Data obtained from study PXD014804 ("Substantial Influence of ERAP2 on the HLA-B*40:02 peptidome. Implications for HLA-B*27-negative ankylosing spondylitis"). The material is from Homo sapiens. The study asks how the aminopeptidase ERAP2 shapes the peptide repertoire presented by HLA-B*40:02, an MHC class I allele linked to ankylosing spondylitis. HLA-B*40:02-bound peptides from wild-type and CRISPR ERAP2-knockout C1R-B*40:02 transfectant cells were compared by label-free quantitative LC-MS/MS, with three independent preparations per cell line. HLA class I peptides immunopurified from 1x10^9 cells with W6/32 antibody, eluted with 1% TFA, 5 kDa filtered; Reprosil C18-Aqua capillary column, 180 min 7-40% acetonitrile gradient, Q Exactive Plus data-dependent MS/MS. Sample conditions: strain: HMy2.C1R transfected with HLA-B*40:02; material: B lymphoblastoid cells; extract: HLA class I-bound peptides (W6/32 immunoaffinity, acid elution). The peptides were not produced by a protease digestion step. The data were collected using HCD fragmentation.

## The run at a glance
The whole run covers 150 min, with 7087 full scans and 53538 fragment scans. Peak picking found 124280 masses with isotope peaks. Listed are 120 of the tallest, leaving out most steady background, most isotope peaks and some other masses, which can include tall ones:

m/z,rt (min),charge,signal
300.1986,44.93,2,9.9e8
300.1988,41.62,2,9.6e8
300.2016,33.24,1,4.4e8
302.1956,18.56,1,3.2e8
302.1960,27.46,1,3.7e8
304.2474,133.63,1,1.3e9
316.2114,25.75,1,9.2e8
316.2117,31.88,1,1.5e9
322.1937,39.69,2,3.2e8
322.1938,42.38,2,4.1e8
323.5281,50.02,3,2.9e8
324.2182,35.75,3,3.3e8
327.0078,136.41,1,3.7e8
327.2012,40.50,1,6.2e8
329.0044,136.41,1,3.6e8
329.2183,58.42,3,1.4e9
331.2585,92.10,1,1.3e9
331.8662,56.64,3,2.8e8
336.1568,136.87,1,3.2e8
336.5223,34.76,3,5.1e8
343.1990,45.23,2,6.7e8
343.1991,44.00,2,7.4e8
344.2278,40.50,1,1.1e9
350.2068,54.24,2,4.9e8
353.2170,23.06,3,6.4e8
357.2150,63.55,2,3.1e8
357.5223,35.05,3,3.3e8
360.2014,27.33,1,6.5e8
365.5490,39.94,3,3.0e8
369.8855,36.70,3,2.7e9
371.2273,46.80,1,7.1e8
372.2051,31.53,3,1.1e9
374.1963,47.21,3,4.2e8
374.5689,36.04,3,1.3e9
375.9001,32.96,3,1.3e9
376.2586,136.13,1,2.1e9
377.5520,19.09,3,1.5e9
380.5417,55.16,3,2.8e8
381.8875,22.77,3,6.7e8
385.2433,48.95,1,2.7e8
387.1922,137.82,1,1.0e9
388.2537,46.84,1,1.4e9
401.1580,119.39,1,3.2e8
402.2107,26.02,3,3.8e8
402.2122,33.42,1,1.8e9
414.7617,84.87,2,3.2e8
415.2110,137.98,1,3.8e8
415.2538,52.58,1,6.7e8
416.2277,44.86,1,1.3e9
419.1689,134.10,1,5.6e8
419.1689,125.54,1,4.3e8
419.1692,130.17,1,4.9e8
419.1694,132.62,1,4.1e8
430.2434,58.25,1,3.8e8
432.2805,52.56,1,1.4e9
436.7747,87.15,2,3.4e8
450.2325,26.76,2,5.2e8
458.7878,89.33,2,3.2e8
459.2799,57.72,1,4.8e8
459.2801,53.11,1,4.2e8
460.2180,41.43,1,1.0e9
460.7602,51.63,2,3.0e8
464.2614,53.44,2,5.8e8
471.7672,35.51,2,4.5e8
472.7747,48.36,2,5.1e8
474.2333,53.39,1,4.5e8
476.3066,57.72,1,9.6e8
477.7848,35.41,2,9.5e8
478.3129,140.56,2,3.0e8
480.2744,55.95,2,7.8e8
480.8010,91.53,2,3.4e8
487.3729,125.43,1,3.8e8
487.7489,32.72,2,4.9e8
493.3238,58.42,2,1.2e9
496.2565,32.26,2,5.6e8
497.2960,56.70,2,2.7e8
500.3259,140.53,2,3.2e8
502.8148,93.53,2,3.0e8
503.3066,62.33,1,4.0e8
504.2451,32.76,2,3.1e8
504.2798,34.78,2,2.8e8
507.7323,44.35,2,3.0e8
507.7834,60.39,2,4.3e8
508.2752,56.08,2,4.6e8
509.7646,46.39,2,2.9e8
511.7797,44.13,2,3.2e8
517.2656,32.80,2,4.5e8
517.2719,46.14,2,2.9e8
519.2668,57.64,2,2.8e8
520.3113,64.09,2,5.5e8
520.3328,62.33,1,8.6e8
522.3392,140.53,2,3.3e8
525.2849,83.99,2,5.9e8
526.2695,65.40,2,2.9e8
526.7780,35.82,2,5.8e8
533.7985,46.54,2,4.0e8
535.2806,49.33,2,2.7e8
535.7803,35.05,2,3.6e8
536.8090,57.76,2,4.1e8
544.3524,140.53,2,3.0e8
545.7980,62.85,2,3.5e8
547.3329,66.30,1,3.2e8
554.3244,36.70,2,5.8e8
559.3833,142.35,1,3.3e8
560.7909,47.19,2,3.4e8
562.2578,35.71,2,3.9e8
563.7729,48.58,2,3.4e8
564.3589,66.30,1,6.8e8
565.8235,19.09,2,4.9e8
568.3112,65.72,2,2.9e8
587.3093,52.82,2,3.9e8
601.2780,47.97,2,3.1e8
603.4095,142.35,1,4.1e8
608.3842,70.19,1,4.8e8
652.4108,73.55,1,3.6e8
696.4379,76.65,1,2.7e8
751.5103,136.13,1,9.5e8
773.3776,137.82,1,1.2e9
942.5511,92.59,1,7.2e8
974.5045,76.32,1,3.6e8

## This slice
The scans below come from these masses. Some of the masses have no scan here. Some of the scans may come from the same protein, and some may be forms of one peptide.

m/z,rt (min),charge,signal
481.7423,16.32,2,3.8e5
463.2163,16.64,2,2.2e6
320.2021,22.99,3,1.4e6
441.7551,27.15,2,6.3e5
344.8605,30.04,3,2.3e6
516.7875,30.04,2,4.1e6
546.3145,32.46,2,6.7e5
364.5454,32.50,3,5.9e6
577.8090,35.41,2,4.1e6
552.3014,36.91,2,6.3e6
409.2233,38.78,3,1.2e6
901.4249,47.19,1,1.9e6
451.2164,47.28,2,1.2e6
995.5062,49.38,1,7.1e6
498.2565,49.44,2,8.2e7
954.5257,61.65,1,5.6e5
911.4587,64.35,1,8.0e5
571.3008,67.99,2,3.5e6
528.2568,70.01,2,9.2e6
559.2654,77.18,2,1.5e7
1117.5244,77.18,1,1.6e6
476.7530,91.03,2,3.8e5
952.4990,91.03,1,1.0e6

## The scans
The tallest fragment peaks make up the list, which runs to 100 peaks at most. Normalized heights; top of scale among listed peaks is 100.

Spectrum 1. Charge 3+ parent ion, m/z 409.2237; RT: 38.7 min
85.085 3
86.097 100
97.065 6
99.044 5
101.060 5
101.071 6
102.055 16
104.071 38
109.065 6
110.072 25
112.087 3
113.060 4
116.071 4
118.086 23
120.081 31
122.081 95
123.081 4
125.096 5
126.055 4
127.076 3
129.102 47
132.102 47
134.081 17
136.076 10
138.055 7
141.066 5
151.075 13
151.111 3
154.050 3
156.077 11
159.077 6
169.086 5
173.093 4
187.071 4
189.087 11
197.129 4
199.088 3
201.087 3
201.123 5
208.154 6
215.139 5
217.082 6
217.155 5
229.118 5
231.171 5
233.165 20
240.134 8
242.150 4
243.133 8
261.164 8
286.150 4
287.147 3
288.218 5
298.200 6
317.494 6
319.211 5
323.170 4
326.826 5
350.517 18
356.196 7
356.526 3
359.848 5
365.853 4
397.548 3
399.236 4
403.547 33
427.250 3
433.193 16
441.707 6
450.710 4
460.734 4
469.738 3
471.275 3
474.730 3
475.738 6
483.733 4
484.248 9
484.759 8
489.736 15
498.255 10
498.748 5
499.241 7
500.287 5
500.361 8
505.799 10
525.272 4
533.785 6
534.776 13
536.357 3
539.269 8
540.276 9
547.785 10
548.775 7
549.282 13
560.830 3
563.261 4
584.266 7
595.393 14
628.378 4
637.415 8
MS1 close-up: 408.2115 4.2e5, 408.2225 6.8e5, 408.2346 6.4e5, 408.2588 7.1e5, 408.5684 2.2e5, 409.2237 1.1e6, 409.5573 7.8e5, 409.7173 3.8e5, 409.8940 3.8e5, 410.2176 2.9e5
Fragment ions: 132.102 [y1 +L]; 231.171 [y2 +V]; 500.361 [y4 +RL]; 637.415 [y5 +H]; 319.211 [y5++]; 427.250 [y7++ +SE]; 484.759 [y8++ +D]; 549.282 [y9++ +E]; 441.707 [b7++]; 498.255 [b8++ +L]; 547.785 [b9++ +V]; 540.276 [y9-H2O++]; 240.134 [b2-H2O]; 433.193 [b7-NH3++]; 489.736 [b8-NH3++]; 539.269 [b9-NH3++]; 403.547 [prec-NH3+++]; 86.097 [imm L/I]; 102.055 [imm E]; 110.072 [imm H]; 112.087 [imm R-NH3]
Top candidate: KEDSEHRLVL
Certainty: 0.99
Probable second peptide in the scan: REITKPLRPL/3 at m/z 408.26, with 286.150 [b2]; 399.236 [b3]; 500.287 [b4]; 595.393 [y5]; 628.378 [b5]

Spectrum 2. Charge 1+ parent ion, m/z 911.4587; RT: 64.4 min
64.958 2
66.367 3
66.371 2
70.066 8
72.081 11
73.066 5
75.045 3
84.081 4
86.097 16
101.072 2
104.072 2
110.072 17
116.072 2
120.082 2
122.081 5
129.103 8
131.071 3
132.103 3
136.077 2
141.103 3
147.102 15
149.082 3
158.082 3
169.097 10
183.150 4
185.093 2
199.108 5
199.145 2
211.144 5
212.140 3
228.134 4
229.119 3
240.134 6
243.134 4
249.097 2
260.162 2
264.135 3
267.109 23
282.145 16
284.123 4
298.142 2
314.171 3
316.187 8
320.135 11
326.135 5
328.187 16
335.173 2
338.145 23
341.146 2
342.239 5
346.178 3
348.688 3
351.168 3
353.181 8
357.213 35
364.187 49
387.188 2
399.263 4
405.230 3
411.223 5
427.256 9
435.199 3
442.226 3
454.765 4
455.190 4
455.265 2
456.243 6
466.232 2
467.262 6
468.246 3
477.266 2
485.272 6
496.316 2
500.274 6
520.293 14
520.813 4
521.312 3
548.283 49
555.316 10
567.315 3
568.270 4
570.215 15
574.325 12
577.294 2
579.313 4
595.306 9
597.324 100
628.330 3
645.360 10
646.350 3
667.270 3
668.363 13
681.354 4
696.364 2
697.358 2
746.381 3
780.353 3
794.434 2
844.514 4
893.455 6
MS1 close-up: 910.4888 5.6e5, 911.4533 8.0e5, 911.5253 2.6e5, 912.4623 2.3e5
Fragment ions: 364.187 [y3 +PTF]; 477.266 [y4 +I]; 574.325 [y5 +P]; 645.360 [y6 +A]; 267.109 [b2 +HE]; 338.145 [b3 +A]; 435.199 [b4 +P]; 548.283 [b5 +I]; 746.381 [b7 +PT]; 346.178 [y3-H2O]; 893.455 [prec-H2O]; 298.142 [EAP internal]; 70.066 [imm P]; 86.097 [imm L/I]; 110.072 [imm H]; 120.082 [imm F]
Top candidate: HEAPIPTF
Certainty: 0.99
Probable second peptide in the scan: LEAPPSPSL/1 at m/z 910.49, with 132.103 [y1]; 243.134 [b2]; 314.171 [b3]; 316.187 [y3]; 411.223 [b4]; 500.274 [y5]; 595.306 [b6]; 597.324 [y6]; 668.363 [y7]

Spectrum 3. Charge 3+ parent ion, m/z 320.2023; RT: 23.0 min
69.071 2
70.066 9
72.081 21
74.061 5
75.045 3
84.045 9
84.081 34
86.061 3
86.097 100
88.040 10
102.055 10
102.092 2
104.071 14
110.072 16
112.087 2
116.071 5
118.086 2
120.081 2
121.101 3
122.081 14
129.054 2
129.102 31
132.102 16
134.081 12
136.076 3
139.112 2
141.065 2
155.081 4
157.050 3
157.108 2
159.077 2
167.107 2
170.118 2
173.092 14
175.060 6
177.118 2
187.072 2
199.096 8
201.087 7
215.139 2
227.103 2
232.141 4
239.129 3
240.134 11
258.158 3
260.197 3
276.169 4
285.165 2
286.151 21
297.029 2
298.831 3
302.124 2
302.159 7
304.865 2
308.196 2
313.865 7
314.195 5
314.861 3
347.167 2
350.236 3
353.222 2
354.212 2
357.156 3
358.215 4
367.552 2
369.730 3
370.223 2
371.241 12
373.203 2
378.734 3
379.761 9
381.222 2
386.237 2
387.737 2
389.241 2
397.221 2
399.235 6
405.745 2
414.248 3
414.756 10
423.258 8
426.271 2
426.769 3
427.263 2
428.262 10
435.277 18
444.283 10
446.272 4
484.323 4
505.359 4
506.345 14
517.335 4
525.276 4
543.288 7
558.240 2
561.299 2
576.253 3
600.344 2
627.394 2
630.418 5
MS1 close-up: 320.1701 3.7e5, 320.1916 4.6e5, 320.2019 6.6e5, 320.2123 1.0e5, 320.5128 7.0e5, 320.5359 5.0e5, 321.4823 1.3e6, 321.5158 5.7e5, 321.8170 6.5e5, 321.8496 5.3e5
Fragment ions: 132.102 [y1 +L]; 260.197 [y2 +K]; 389.241 [y3 +E]; 517.335 [y4 +K]; 630.418 [y5 +L]; 379.761 [y6++ +K]; 444.283 [y7++ +E]; 201.087 [b2 +AE]; 435.277 [y7-H2O++]; 173.092 [a2]; 84.045 [imm E-H2O]; 84.081 [imm K-NH3]; 86.097 [imm L/I]; 102.055 [imm E]
Top candidate: AEKLKEKL
Certainty: 0.65
Alternative assignments: AEKIKKEL (0.25)
More than one peptide fits the precursor and some of the fragments.

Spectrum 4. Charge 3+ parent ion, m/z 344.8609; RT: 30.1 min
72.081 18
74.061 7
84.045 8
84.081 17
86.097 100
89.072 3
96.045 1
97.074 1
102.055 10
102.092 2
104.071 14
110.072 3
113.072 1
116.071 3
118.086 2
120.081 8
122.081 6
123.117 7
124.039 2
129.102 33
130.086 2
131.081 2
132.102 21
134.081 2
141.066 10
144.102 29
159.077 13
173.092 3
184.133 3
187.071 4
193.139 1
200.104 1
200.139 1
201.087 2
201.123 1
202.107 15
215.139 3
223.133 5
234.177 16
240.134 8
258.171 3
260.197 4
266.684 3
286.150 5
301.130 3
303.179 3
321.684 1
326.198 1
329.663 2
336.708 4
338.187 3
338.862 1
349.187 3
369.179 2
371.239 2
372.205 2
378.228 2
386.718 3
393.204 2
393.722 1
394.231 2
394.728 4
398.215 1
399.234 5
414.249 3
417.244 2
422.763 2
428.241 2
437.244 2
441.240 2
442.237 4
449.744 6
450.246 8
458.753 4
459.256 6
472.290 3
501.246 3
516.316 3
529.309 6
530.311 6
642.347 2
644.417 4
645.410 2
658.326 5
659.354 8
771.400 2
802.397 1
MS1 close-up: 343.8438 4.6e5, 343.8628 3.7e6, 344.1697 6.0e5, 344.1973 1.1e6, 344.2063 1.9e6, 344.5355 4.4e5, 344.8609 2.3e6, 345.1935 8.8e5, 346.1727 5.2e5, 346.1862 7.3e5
Fragment ions: 132.102 [y1 +L]; 286.150 [b2 +RE]; 414.249 [b3 +K]; 642.347 [b5 +EV]; 321.684 [b5++]; 215.139 [y2-H2O]; 442.237 [b8-H2O++]; 338.862 [prec-H2O+++]; 72.081 [imm V]; 74.061 [imm T]; 84.045 [imm E-H2O]; 84.081 [imm K-NH3]; 86.097 [imm L/I]; 102.055 [imm E]
Top candidate: REKEVSATL
Certainty: 0.85

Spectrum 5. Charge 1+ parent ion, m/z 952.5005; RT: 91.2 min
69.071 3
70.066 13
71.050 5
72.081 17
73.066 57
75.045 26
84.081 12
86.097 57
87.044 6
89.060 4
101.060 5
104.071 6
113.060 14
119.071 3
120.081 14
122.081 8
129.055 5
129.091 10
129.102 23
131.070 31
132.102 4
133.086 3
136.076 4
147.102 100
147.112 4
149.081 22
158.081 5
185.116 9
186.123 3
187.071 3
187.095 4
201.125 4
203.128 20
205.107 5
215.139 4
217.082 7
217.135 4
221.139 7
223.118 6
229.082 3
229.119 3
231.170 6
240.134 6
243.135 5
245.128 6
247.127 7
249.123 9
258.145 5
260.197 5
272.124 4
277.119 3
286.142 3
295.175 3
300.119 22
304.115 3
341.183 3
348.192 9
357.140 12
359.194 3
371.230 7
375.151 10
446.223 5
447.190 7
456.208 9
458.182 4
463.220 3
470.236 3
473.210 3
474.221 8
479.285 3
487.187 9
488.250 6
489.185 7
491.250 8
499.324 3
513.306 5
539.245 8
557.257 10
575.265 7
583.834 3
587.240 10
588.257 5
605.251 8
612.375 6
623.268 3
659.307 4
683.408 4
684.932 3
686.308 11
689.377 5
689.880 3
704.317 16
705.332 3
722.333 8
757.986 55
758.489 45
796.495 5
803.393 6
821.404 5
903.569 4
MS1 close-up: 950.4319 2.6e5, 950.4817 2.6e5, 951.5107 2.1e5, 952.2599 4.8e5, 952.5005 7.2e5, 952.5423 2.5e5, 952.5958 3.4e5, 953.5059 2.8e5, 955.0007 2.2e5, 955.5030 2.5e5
Fragment ions: 132.102 [y1 +L]; 231.170 [y2 +V]; 479.285 [y4 +TF]; 217.082 [b2 +SE]; 304.115 [b3 +S]; 375.151 [b4 +A]; 474.221 [b5 +V]; 575.265 [b6 +T]; 722.333 [b7 +F]; 821.404 [b8 +V]; 357.140 [b4-H2O]; 456.208 [b5-H2O]; 557.257 [b6-H2O]; 704.317 [b7-H2O]; 803.393 [b8-H2O]; 446.223 [a5]; 240.134 [SAV-H2O internal]; 258.145 [SAV internal]; 348.192 [VTF internal]; 359.194 [SAVT internal]; 72.081 [imm V]; 86.097 [imm L/I]; 120.081 [imm F]
Top candidate: SESAVTFVL
Certainty: 0.99

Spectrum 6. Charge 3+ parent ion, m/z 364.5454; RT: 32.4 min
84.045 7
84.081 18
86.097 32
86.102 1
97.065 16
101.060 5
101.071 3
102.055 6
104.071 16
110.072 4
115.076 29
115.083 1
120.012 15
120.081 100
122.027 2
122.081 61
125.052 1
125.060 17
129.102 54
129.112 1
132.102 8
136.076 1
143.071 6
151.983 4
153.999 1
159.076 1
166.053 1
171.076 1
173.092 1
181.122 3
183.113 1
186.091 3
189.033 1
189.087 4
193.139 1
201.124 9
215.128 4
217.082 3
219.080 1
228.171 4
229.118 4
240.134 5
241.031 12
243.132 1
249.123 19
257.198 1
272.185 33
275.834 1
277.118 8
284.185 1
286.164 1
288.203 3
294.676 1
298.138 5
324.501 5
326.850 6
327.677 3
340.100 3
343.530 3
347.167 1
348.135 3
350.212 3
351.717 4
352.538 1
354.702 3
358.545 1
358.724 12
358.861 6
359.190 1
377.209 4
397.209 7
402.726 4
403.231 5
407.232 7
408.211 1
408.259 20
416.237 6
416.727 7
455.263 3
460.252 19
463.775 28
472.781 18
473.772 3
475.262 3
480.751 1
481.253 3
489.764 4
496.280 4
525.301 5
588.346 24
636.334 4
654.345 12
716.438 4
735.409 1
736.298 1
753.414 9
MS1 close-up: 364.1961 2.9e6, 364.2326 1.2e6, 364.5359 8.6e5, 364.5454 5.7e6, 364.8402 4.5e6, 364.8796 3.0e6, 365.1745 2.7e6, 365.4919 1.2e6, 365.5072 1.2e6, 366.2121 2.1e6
Fragment ions: 132.102 [y1 +I]; 288.203 [y2 +R]; 403.231 [y3 +D]; 460.252 [y4 +G]; 588.346 [y5 +K]; 294.676 [y5++]; 716.438 [y6 +K]; 358.724 [y6++]; 408.259 [y7++ +V]; 472.781 [y8++ +E]; 277.118 [b2 +FE]; 286.164 [y5-NH3++]; 350.212 [y6-NH3++]; 463.775 [y8-H2O++]; 249.123 [a2]; 358.545 [prec-H2O+++]; 84.045 [imm E-H2O]; 84.081 [imm K-NH3]; 86.097 [imm L/I]; 102.055 [imm E]; 120.081 [imm F]; 129.112 [imm R]
Top candidate: FEVKKGDRI
Certainty: 0.99

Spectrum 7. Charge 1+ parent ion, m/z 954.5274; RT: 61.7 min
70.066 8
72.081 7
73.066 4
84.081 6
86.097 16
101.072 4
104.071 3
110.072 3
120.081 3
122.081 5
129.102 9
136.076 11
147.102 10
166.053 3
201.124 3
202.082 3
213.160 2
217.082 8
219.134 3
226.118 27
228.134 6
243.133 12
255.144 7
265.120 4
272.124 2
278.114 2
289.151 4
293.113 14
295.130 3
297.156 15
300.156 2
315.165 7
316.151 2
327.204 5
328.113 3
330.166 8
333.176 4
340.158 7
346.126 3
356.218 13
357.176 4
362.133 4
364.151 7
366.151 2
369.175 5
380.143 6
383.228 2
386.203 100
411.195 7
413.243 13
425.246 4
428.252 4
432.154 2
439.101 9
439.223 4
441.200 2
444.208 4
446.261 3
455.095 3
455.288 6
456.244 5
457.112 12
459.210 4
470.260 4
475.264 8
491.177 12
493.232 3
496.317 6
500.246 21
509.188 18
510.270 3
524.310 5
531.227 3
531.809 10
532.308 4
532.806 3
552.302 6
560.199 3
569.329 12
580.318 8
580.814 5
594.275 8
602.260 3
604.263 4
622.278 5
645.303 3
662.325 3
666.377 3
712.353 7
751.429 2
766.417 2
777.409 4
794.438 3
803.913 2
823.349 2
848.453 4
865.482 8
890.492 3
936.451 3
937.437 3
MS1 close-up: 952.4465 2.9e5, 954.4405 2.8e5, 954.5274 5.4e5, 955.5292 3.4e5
Fragment ions: 289.151 [y3 +QAA]; 386.203 [y4 +P]; 500.246 [y5 +N]; 243.133 [b2 +LE]; 356.218 [b3 +I]; 455.288 [b4 +V]; 569.329 [b5 +N]; 666.377 [b6 +P]; 794.438 [b7 +Q]; 865.482 [b8 +A]; 369.175 [y4-NH3]; 552.302 [b5-NH3]; 777.409 [b7-NH3]; 848.453 [b8-NH3]; 297.156 [PQA internal]; 327.204 [IVN internal]; 411.195 [NPQA internal]; 456.244 [EIVN internal]; 70.066 [imm P]; 72.081 [imm V]; 86.097 [imm L/I]; 101.072 [imm Q]
Top candidate: LEIVNPQAA
Certainty: 0.99

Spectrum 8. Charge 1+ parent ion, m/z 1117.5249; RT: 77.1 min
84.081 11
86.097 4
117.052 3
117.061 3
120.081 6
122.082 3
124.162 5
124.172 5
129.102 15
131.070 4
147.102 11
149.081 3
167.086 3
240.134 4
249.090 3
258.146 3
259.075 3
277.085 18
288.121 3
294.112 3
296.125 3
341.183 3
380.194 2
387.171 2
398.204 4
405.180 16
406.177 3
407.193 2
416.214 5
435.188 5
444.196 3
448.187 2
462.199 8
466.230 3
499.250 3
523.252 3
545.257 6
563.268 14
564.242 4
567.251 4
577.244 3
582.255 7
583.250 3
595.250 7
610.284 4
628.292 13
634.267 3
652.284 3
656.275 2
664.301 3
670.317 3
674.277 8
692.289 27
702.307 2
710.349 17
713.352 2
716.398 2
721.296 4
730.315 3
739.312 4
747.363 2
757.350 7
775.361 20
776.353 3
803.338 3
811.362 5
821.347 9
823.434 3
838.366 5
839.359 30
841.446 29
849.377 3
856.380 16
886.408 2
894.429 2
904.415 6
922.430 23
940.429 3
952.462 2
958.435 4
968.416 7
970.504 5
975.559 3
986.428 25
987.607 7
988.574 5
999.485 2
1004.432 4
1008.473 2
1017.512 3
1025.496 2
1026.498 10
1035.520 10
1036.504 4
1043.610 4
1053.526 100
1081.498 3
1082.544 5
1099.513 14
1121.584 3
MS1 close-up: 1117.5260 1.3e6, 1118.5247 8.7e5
Fragment ions: 713.352 [y6]; 841.446 [y7 +K]; 277.085 [b2 +M(+15.99)E]; 405.180 [b3 +K]; 462.199 [b4 +G]; 692.289 [b6 +TE]; 839.359 [b7 +F]; 986.428 [b8 +F]; 823.434 [y7-H2O]; 341.183 [b3-CH4SO]; 398.204 [b4-CH4SO]; 499.250 [b5-CH4SO]; 628.292 [b6-CH4SO]; 674.277 [b6-H2O]; 775.361 [b7-CH4SO]; 821.347 [b7-H2O]; 922.430 [b8-CH4SO]; 968.416 [b8-H2O]; 249.090 [a2]; 664.301 [a6]; 811.362 [a7]; 958.435 [a8]; 1053.526 [prec-CH4SO]; 1099.513 [prec-H2O]; 288.121 [GTE internal]; 416.214 [EKGT internal]; 435.188 [GTEF internal]; 84.081 [imm K-NH3]; 86.097 [imm L/I]; 120.081 [imm F]
Top candidate: M(+15.99)EKGTEFFL
Certainty: 0.99

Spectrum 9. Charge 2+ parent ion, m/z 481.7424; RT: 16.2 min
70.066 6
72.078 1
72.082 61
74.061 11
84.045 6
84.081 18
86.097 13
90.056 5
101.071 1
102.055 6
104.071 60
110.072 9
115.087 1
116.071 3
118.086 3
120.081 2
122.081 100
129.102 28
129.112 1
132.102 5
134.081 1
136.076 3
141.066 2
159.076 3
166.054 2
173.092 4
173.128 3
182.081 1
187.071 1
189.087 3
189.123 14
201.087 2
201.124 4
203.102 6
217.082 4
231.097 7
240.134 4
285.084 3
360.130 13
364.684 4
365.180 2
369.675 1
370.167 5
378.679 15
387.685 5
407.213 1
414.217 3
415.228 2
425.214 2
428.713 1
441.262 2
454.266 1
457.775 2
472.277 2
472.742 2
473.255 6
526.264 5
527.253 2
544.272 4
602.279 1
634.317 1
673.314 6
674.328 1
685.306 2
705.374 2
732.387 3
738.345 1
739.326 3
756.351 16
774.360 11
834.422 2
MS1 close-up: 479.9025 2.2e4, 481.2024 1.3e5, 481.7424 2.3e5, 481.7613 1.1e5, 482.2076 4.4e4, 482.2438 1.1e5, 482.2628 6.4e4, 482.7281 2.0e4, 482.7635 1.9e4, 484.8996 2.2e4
Fragment ions: 90.056 [y1 +A]; 189.123 [y2 +V]; 732.387 [y7]; 231.097 [b2 +TE]; 602.279 [b5 +KEN]; 673.314 [b6 +A]; 774.360 [b7 +T]; 387.685 [b7++]; 756.351 [b7-H2O]; 378.679 [b7-H2O++]; 74.061 [a1]; 203.102 [a2]; 472.742 [prec-H2O++]; 72.082 [imm V]; 84.045 [imm E-H2O]; 84.081 [imm K-NH3]; 102.055 [imm E]
Top candidate: TEKENATVA
Certainty: 0.99

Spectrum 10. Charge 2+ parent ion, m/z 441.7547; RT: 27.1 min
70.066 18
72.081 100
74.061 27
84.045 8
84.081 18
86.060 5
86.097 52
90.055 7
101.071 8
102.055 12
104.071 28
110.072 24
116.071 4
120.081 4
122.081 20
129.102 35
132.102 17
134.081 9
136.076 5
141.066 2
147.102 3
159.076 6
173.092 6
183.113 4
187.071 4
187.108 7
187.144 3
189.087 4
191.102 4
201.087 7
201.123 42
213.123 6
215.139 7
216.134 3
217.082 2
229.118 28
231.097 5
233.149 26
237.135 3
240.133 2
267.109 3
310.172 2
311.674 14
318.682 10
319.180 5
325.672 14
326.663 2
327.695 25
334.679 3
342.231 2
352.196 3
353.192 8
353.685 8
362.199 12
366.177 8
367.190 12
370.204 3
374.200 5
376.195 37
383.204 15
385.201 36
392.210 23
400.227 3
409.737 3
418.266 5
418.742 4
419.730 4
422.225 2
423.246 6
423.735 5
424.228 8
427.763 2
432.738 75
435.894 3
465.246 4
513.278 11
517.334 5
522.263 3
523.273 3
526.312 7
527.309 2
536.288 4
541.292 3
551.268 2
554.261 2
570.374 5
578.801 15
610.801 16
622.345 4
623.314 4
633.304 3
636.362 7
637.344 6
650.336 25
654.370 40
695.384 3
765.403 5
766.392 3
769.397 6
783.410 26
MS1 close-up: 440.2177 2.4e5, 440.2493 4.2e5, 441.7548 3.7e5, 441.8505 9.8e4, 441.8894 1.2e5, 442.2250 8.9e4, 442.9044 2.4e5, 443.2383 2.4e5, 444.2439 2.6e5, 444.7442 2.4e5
Fragment ions: 132.102 [y1 +L]; 418.266 [y4 +ASK]; 517.334 [y5 +V]; 229.118 [b2 +VE]; 366.177 [b3 +H]; 465.246 [b4 +V]; 536.288 [b5 +A]; 623.314 [b6 +S]; 201.123 [a2]; 72.081 [imm V]; 84.045 [imm E-H2O]; 84.081 [imm K-NH3]; 86.097 [imm L/I]; 102.055 [imm E]; 110.072 [imm H]
Top candidate: VEHVASKL
Certainty: 0.98

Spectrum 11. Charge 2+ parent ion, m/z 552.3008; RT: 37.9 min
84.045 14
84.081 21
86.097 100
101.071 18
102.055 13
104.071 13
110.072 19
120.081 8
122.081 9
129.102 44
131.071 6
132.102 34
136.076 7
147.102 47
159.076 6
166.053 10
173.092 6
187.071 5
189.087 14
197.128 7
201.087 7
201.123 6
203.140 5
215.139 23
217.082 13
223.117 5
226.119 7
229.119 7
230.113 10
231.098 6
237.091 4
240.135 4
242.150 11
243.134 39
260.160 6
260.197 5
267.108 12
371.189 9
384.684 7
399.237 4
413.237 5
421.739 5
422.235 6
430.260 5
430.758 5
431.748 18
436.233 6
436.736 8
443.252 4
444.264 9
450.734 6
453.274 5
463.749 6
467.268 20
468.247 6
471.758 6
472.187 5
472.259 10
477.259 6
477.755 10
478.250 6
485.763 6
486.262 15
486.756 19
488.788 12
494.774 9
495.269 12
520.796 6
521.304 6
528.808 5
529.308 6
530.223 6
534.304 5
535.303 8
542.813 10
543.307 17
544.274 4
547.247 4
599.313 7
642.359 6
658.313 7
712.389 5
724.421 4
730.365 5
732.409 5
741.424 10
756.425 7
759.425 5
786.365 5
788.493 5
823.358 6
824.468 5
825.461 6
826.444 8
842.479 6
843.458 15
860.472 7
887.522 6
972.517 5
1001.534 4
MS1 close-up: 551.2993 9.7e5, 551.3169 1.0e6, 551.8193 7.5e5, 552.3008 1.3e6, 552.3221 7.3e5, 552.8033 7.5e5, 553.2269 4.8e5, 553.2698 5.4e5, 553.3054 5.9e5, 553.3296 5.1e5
Fragment ions: 132.102 [y1 +L]; 759.425 [y6]; 887.522 [y7 +K]; 444.264 [y7++]; 217.082 [b2 +SE]; 843.458 [b7]; 422.235 [b7++]; 486.756 [b8++ +E]; 243.134 [y2-H2O]; 189.087 [a2]; 84.045 [imm E-H2O]; 84.081 [imm K-NH3]; 86.097 [imm L/I]; 101.071 [imm Q]; 102.055 [imm E]
Top candidate: SEKEKQLEL
Certainty: 0.98

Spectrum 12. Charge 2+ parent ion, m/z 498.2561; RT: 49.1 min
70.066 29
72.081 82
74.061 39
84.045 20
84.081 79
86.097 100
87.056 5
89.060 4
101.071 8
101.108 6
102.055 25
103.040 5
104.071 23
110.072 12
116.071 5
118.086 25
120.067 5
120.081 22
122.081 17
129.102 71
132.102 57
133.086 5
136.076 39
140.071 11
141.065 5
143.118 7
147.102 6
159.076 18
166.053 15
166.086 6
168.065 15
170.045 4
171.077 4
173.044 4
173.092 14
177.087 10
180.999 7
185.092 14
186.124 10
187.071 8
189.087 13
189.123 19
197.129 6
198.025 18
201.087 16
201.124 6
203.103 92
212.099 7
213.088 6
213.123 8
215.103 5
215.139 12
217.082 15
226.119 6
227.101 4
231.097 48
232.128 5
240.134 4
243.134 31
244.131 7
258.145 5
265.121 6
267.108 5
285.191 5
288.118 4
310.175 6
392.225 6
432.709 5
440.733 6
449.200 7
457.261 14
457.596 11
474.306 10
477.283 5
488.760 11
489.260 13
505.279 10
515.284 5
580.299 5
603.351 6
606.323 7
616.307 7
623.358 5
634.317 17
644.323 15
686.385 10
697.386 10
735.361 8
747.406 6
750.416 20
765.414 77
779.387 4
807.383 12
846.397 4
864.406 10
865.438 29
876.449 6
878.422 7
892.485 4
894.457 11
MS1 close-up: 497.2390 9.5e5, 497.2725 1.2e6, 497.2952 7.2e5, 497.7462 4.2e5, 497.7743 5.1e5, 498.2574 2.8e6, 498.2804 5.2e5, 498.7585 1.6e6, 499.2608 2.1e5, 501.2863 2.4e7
Fragment ions: 132.102 [y1 +L]; 580.299 [y5]; 765.414 [y7 +GK]; 894.457 [y8 +E]; 231.097 [b2 +TE]; 288.118 [b3 +G]; 515.284 [b5 +KV]; 258.145 [b5++]; 735.361 [b7 +GY]; 864.406 [b8 +E]; 432.709 [b8++]; 243.134 [y2-H2O]; 747.406 [y7-H2O]; 876.449 [y8-H2O]; 213.088 [b2-H2O]; 846.397 [b8-H2O]; 74.061 [a1]; 203.103 [a2]; 159.076 [EG-CO internal]; 186.124 [GK internal]; 187.071 [EG internal]; 285.191 [GKV internal]; 449.200 [VGYE internal]; 72.081 [imm V]; 84.045 [imm E-H2O]; 84.081 [imm K-NH3]; 86.097 [imm L/I]; 101.108 [imm K]; 102.055 [imm E]; 136.076 [imm Y]
Top candidate: TEGKVGYEL
Certainty: 0.99

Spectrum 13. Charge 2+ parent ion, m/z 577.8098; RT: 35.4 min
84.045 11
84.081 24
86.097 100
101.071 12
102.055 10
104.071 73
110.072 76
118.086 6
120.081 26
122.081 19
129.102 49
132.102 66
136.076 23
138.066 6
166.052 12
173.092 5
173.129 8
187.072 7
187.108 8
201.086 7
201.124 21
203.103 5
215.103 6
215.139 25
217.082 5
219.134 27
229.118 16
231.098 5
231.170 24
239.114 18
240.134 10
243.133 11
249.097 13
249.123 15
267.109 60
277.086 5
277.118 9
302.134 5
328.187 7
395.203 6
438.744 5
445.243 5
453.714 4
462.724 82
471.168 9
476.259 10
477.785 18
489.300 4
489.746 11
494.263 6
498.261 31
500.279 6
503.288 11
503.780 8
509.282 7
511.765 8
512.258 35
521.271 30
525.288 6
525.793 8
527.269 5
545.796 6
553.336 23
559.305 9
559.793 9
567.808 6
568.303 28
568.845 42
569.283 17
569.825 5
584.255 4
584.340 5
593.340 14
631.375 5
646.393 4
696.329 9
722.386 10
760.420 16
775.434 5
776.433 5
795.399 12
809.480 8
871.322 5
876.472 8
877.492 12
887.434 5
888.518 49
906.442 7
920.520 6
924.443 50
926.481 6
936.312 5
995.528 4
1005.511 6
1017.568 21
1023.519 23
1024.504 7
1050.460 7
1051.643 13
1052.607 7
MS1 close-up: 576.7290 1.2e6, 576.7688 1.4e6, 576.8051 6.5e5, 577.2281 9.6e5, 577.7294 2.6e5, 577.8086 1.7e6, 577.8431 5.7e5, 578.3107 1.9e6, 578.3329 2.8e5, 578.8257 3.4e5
Fragment ions: 132.102 [y1 +L]; 631.375 [y5]; 760.420 [y6 +E]; 888.518 [y7 +K]; 1017.568 [y8 +E]; 509.282 [y8++]; 267.109 [b2 +HE]; 395.203 [b3 +K]; 1023.519 [b8]; 512.258 [b8++]; 500.279 [y8-H2O++]; 249.097 [b2-H2O]; 1005.511 [b8-H2O]; 239.114 [a2]; 995.528 [a8]; 84.045 [imm E-H2O]; 84.081 [imm K-NH3]; 86.097 [imm L/I]; 102.055 [imm E]; 110.072 [imm H]
Top candidate: HEKEETLRL
Certainty: 0.95

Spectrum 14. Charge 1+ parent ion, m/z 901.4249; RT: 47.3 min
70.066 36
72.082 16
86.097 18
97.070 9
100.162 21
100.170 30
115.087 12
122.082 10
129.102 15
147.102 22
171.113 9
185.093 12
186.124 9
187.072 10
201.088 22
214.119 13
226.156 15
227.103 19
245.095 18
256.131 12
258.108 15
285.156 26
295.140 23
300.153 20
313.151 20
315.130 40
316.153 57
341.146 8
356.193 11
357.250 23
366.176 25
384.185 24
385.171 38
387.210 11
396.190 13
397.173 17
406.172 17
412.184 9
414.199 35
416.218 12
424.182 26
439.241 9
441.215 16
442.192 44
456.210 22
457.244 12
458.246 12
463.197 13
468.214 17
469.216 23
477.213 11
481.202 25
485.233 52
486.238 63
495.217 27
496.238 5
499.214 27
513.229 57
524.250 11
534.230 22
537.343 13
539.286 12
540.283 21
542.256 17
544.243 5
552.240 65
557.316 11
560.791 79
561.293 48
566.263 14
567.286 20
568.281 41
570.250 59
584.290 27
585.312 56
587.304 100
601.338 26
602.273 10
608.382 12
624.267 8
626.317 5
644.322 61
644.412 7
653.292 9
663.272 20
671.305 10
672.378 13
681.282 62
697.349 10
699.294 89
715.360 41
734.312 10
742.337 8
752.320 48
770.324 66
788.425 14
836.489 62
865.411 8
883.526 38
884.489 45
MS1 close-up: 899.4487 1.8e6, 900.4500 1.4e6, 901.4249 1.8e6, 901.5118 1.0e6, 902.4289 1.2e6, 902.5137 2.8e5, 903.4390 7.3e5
Fragment ions: 587.304 [y6]; 644.322 [y7 +G]; 715.360 [y8 +A]; 187.072 [b2 +GE]; 258.108 [b3 +A]; 315.130 [b4 +G]; 412.184 [b5 +P]; 499.214 [b6 +S]; 570.250 [b7 +A]; 699.294 [b8 +E]; 770.324 [b9 +A]; 626.317 [y7-H2O]; 697.349 [y8-H2O]; 481.202 [b6-H2O]; 552.240 [b7-H2O]; 681.282 [b8-H2O]; 752.320 [b9-H2O]; 384.185 [a5]; 542.256 [a7]; 742.337 [a9]; 256.131 [PSA internal]; 313.151 [AGPS internal]; 385.171 [PSAE internal]; 456.210 [PSAEA internal]; 70.066 [imm P]; 86.097 [imm L/I]
Top candidate: GEAGPSAEAL
Certainty: 0.99

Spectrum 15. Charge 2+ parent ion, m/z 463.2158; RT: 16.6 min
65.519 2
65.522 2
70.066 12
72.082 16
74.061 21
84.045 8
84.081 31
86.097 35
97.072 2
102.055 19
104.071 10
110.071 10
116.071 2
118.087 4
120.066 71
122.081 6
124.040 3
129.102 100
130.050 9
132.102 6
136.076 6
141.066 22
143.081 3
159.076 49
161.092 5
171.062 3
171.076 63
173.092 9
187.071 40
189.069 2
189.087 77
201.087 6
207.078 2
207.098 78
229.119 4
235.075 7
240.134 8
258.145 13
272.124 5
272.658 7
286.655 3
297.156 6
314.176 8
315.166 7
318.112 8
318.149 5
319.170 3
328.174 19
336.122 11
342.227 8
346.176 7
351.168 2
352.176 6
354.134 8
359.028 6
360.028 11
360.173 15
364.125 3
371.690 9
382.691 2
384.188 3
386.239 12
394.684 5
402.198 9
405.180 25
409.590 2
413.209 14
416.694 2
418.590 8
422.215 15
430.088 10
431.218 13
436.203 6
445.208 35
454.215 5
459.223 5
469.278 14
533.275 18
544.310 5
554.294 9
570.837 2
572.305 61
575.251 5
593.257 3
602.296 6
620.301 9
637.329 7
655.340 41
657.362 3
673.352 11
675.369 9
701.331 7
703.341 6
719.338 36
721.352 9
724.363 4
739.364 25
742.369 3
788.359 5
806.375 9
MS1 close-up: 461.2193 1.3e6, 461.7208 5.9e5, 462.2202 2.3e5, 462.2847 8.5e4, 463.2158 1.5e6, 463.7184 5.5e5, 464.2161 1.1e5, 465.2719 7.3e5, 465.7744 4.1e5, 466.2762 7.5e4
Fragment ions: 120.066 [y1 +T]; 207.098 [y2 +S]; 354.134 [y3 +M(+15.99)]; 739.364 [y7]; 187.071 [b2 +GE]; 315.166 [b3 +K]; 402.198 [b4 +S]; 459.223 [b5 +G]; 572.305 [b6 +L]; 286.655 [b6++]; 719.338 [b7 +M(+15.99)]; 360.173 [b7++]; 806.375 [b8 +S]; 102.055 [y1-H2O]; 189.087 [y2-H2O]; 336.122 [y3-H2O]; 593.257 [y6-H2O]; 675.369 [y7-CH4SO]; 721.352 [y7-H2O]; 297.156 [b3-H2O]; 384.188 [b4-H2O]; 554.294 [b6-H2O]; 655.340 [b7-CH4SO]; 701.331 [b7-H2O]; 351.168 [b7-H2O++]; 742.369 [b8-CH4SO]; 788.359 [b8-H2O]; 394.684 [b8-H2O++]; 159.076 [a2]; 544.310 [a6]; 431.218 [prec-CH4SO++]; 454.215 [prec-H2O++]; 207.078 [M(+15.99)S-CO internal]; 235.075 [M(+15.99)S internal]; 240.134 [EK-H2O internal]; 258.145 [EK internal]; 318.149 [GLM(+15.99) internal]; 386.239 [KSGL internal]; 405.180 [SGLM(+15.99) internal]; 74.061 [imm T]; 84.045 [imm E-H2O]; 84.081 [imm K-NH3]; 86.097 [imm L/I]
Top candidate: GEKSGLM(+15.99)ST
Certainty: 0.90

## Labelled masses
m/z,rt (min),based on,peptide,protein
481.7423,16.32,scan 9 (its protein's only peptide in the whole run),TEKENATVA,FADD (rests on one peptide)
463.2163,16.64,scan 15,GEKSGLM(+15.99)ST,PRPF31
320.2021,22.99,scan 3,AEKLKEKL (uncertain),-
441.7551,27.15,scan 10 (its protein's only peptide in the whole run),VEHVASKL,PSPH (rests on one peptide)
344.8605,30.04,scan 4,REKEVSATL,PCNT
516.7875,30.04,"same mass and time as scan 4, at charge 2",REKEVSATL,PCNT
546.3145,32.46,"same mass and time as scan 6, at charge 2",FEVKKGDRI,DUT
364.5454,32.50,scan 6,FEVKKGDRI,DUT
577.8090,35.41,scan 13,HEKEETLRL,PCNT
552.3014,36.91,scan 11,SEKEKQLEL,PCNT
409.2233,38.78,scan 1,KEDSEHRLVL,PCNT
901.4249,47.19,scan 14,GEAGPSAEAL,NACC1
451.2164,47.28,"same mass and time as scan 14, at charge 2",GEAGPSAEAL,NACC1
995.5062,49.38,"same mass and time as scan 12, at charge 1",TEGKVGYEL,PRPF31
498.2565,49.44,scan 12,TEGKVGYEL,PRPF31
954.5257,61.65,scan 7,LEIVNPQAA,PRPF31
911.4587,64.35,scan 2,HEAPIPTF,SH2D2A
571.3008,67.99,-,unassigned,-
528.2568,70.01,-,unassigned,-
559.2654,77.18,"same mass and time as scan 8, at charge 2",M(+15.99)EKGTEFFL,NACC1
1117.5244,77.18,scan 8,M(+15.99)EKGTEFFL,NACC1
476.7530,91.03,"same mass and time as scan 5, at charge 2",SESAVTFVL,SH2D2A
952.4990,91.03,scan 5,SESAVTFVL,SH2D2A

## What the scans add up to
- Scans 1, 4, 11 and 13: 4 peptides of Pericentrin (PCNT, O95613). These scans cover residues 441-449, 1067-1075, 1354-1363 and 2835-2843 of its 3336 residues.
- Scans 2 and 5: 2 peptides of SH2 domain-containing protein 2A (SH2D2A, Q9NP31). These scans cover residues 14-21 and 122-130 of its 389 residues.
- Scans 7, 12 and 15: 3 peptides of U4/U6 small nuclear ribonucleoprotein Prp31 (PRPF31, Q8WWY3). These scans cover residues 312-320, 460-468 and 491-499 of its 499 residues.
- Scans 8 and 14: 2 peptides of Nucleus accumbens-associated protein 1 (NACC1, Q96RE7). These scans cover residues 113-121 and 517-526 of its 527 residues.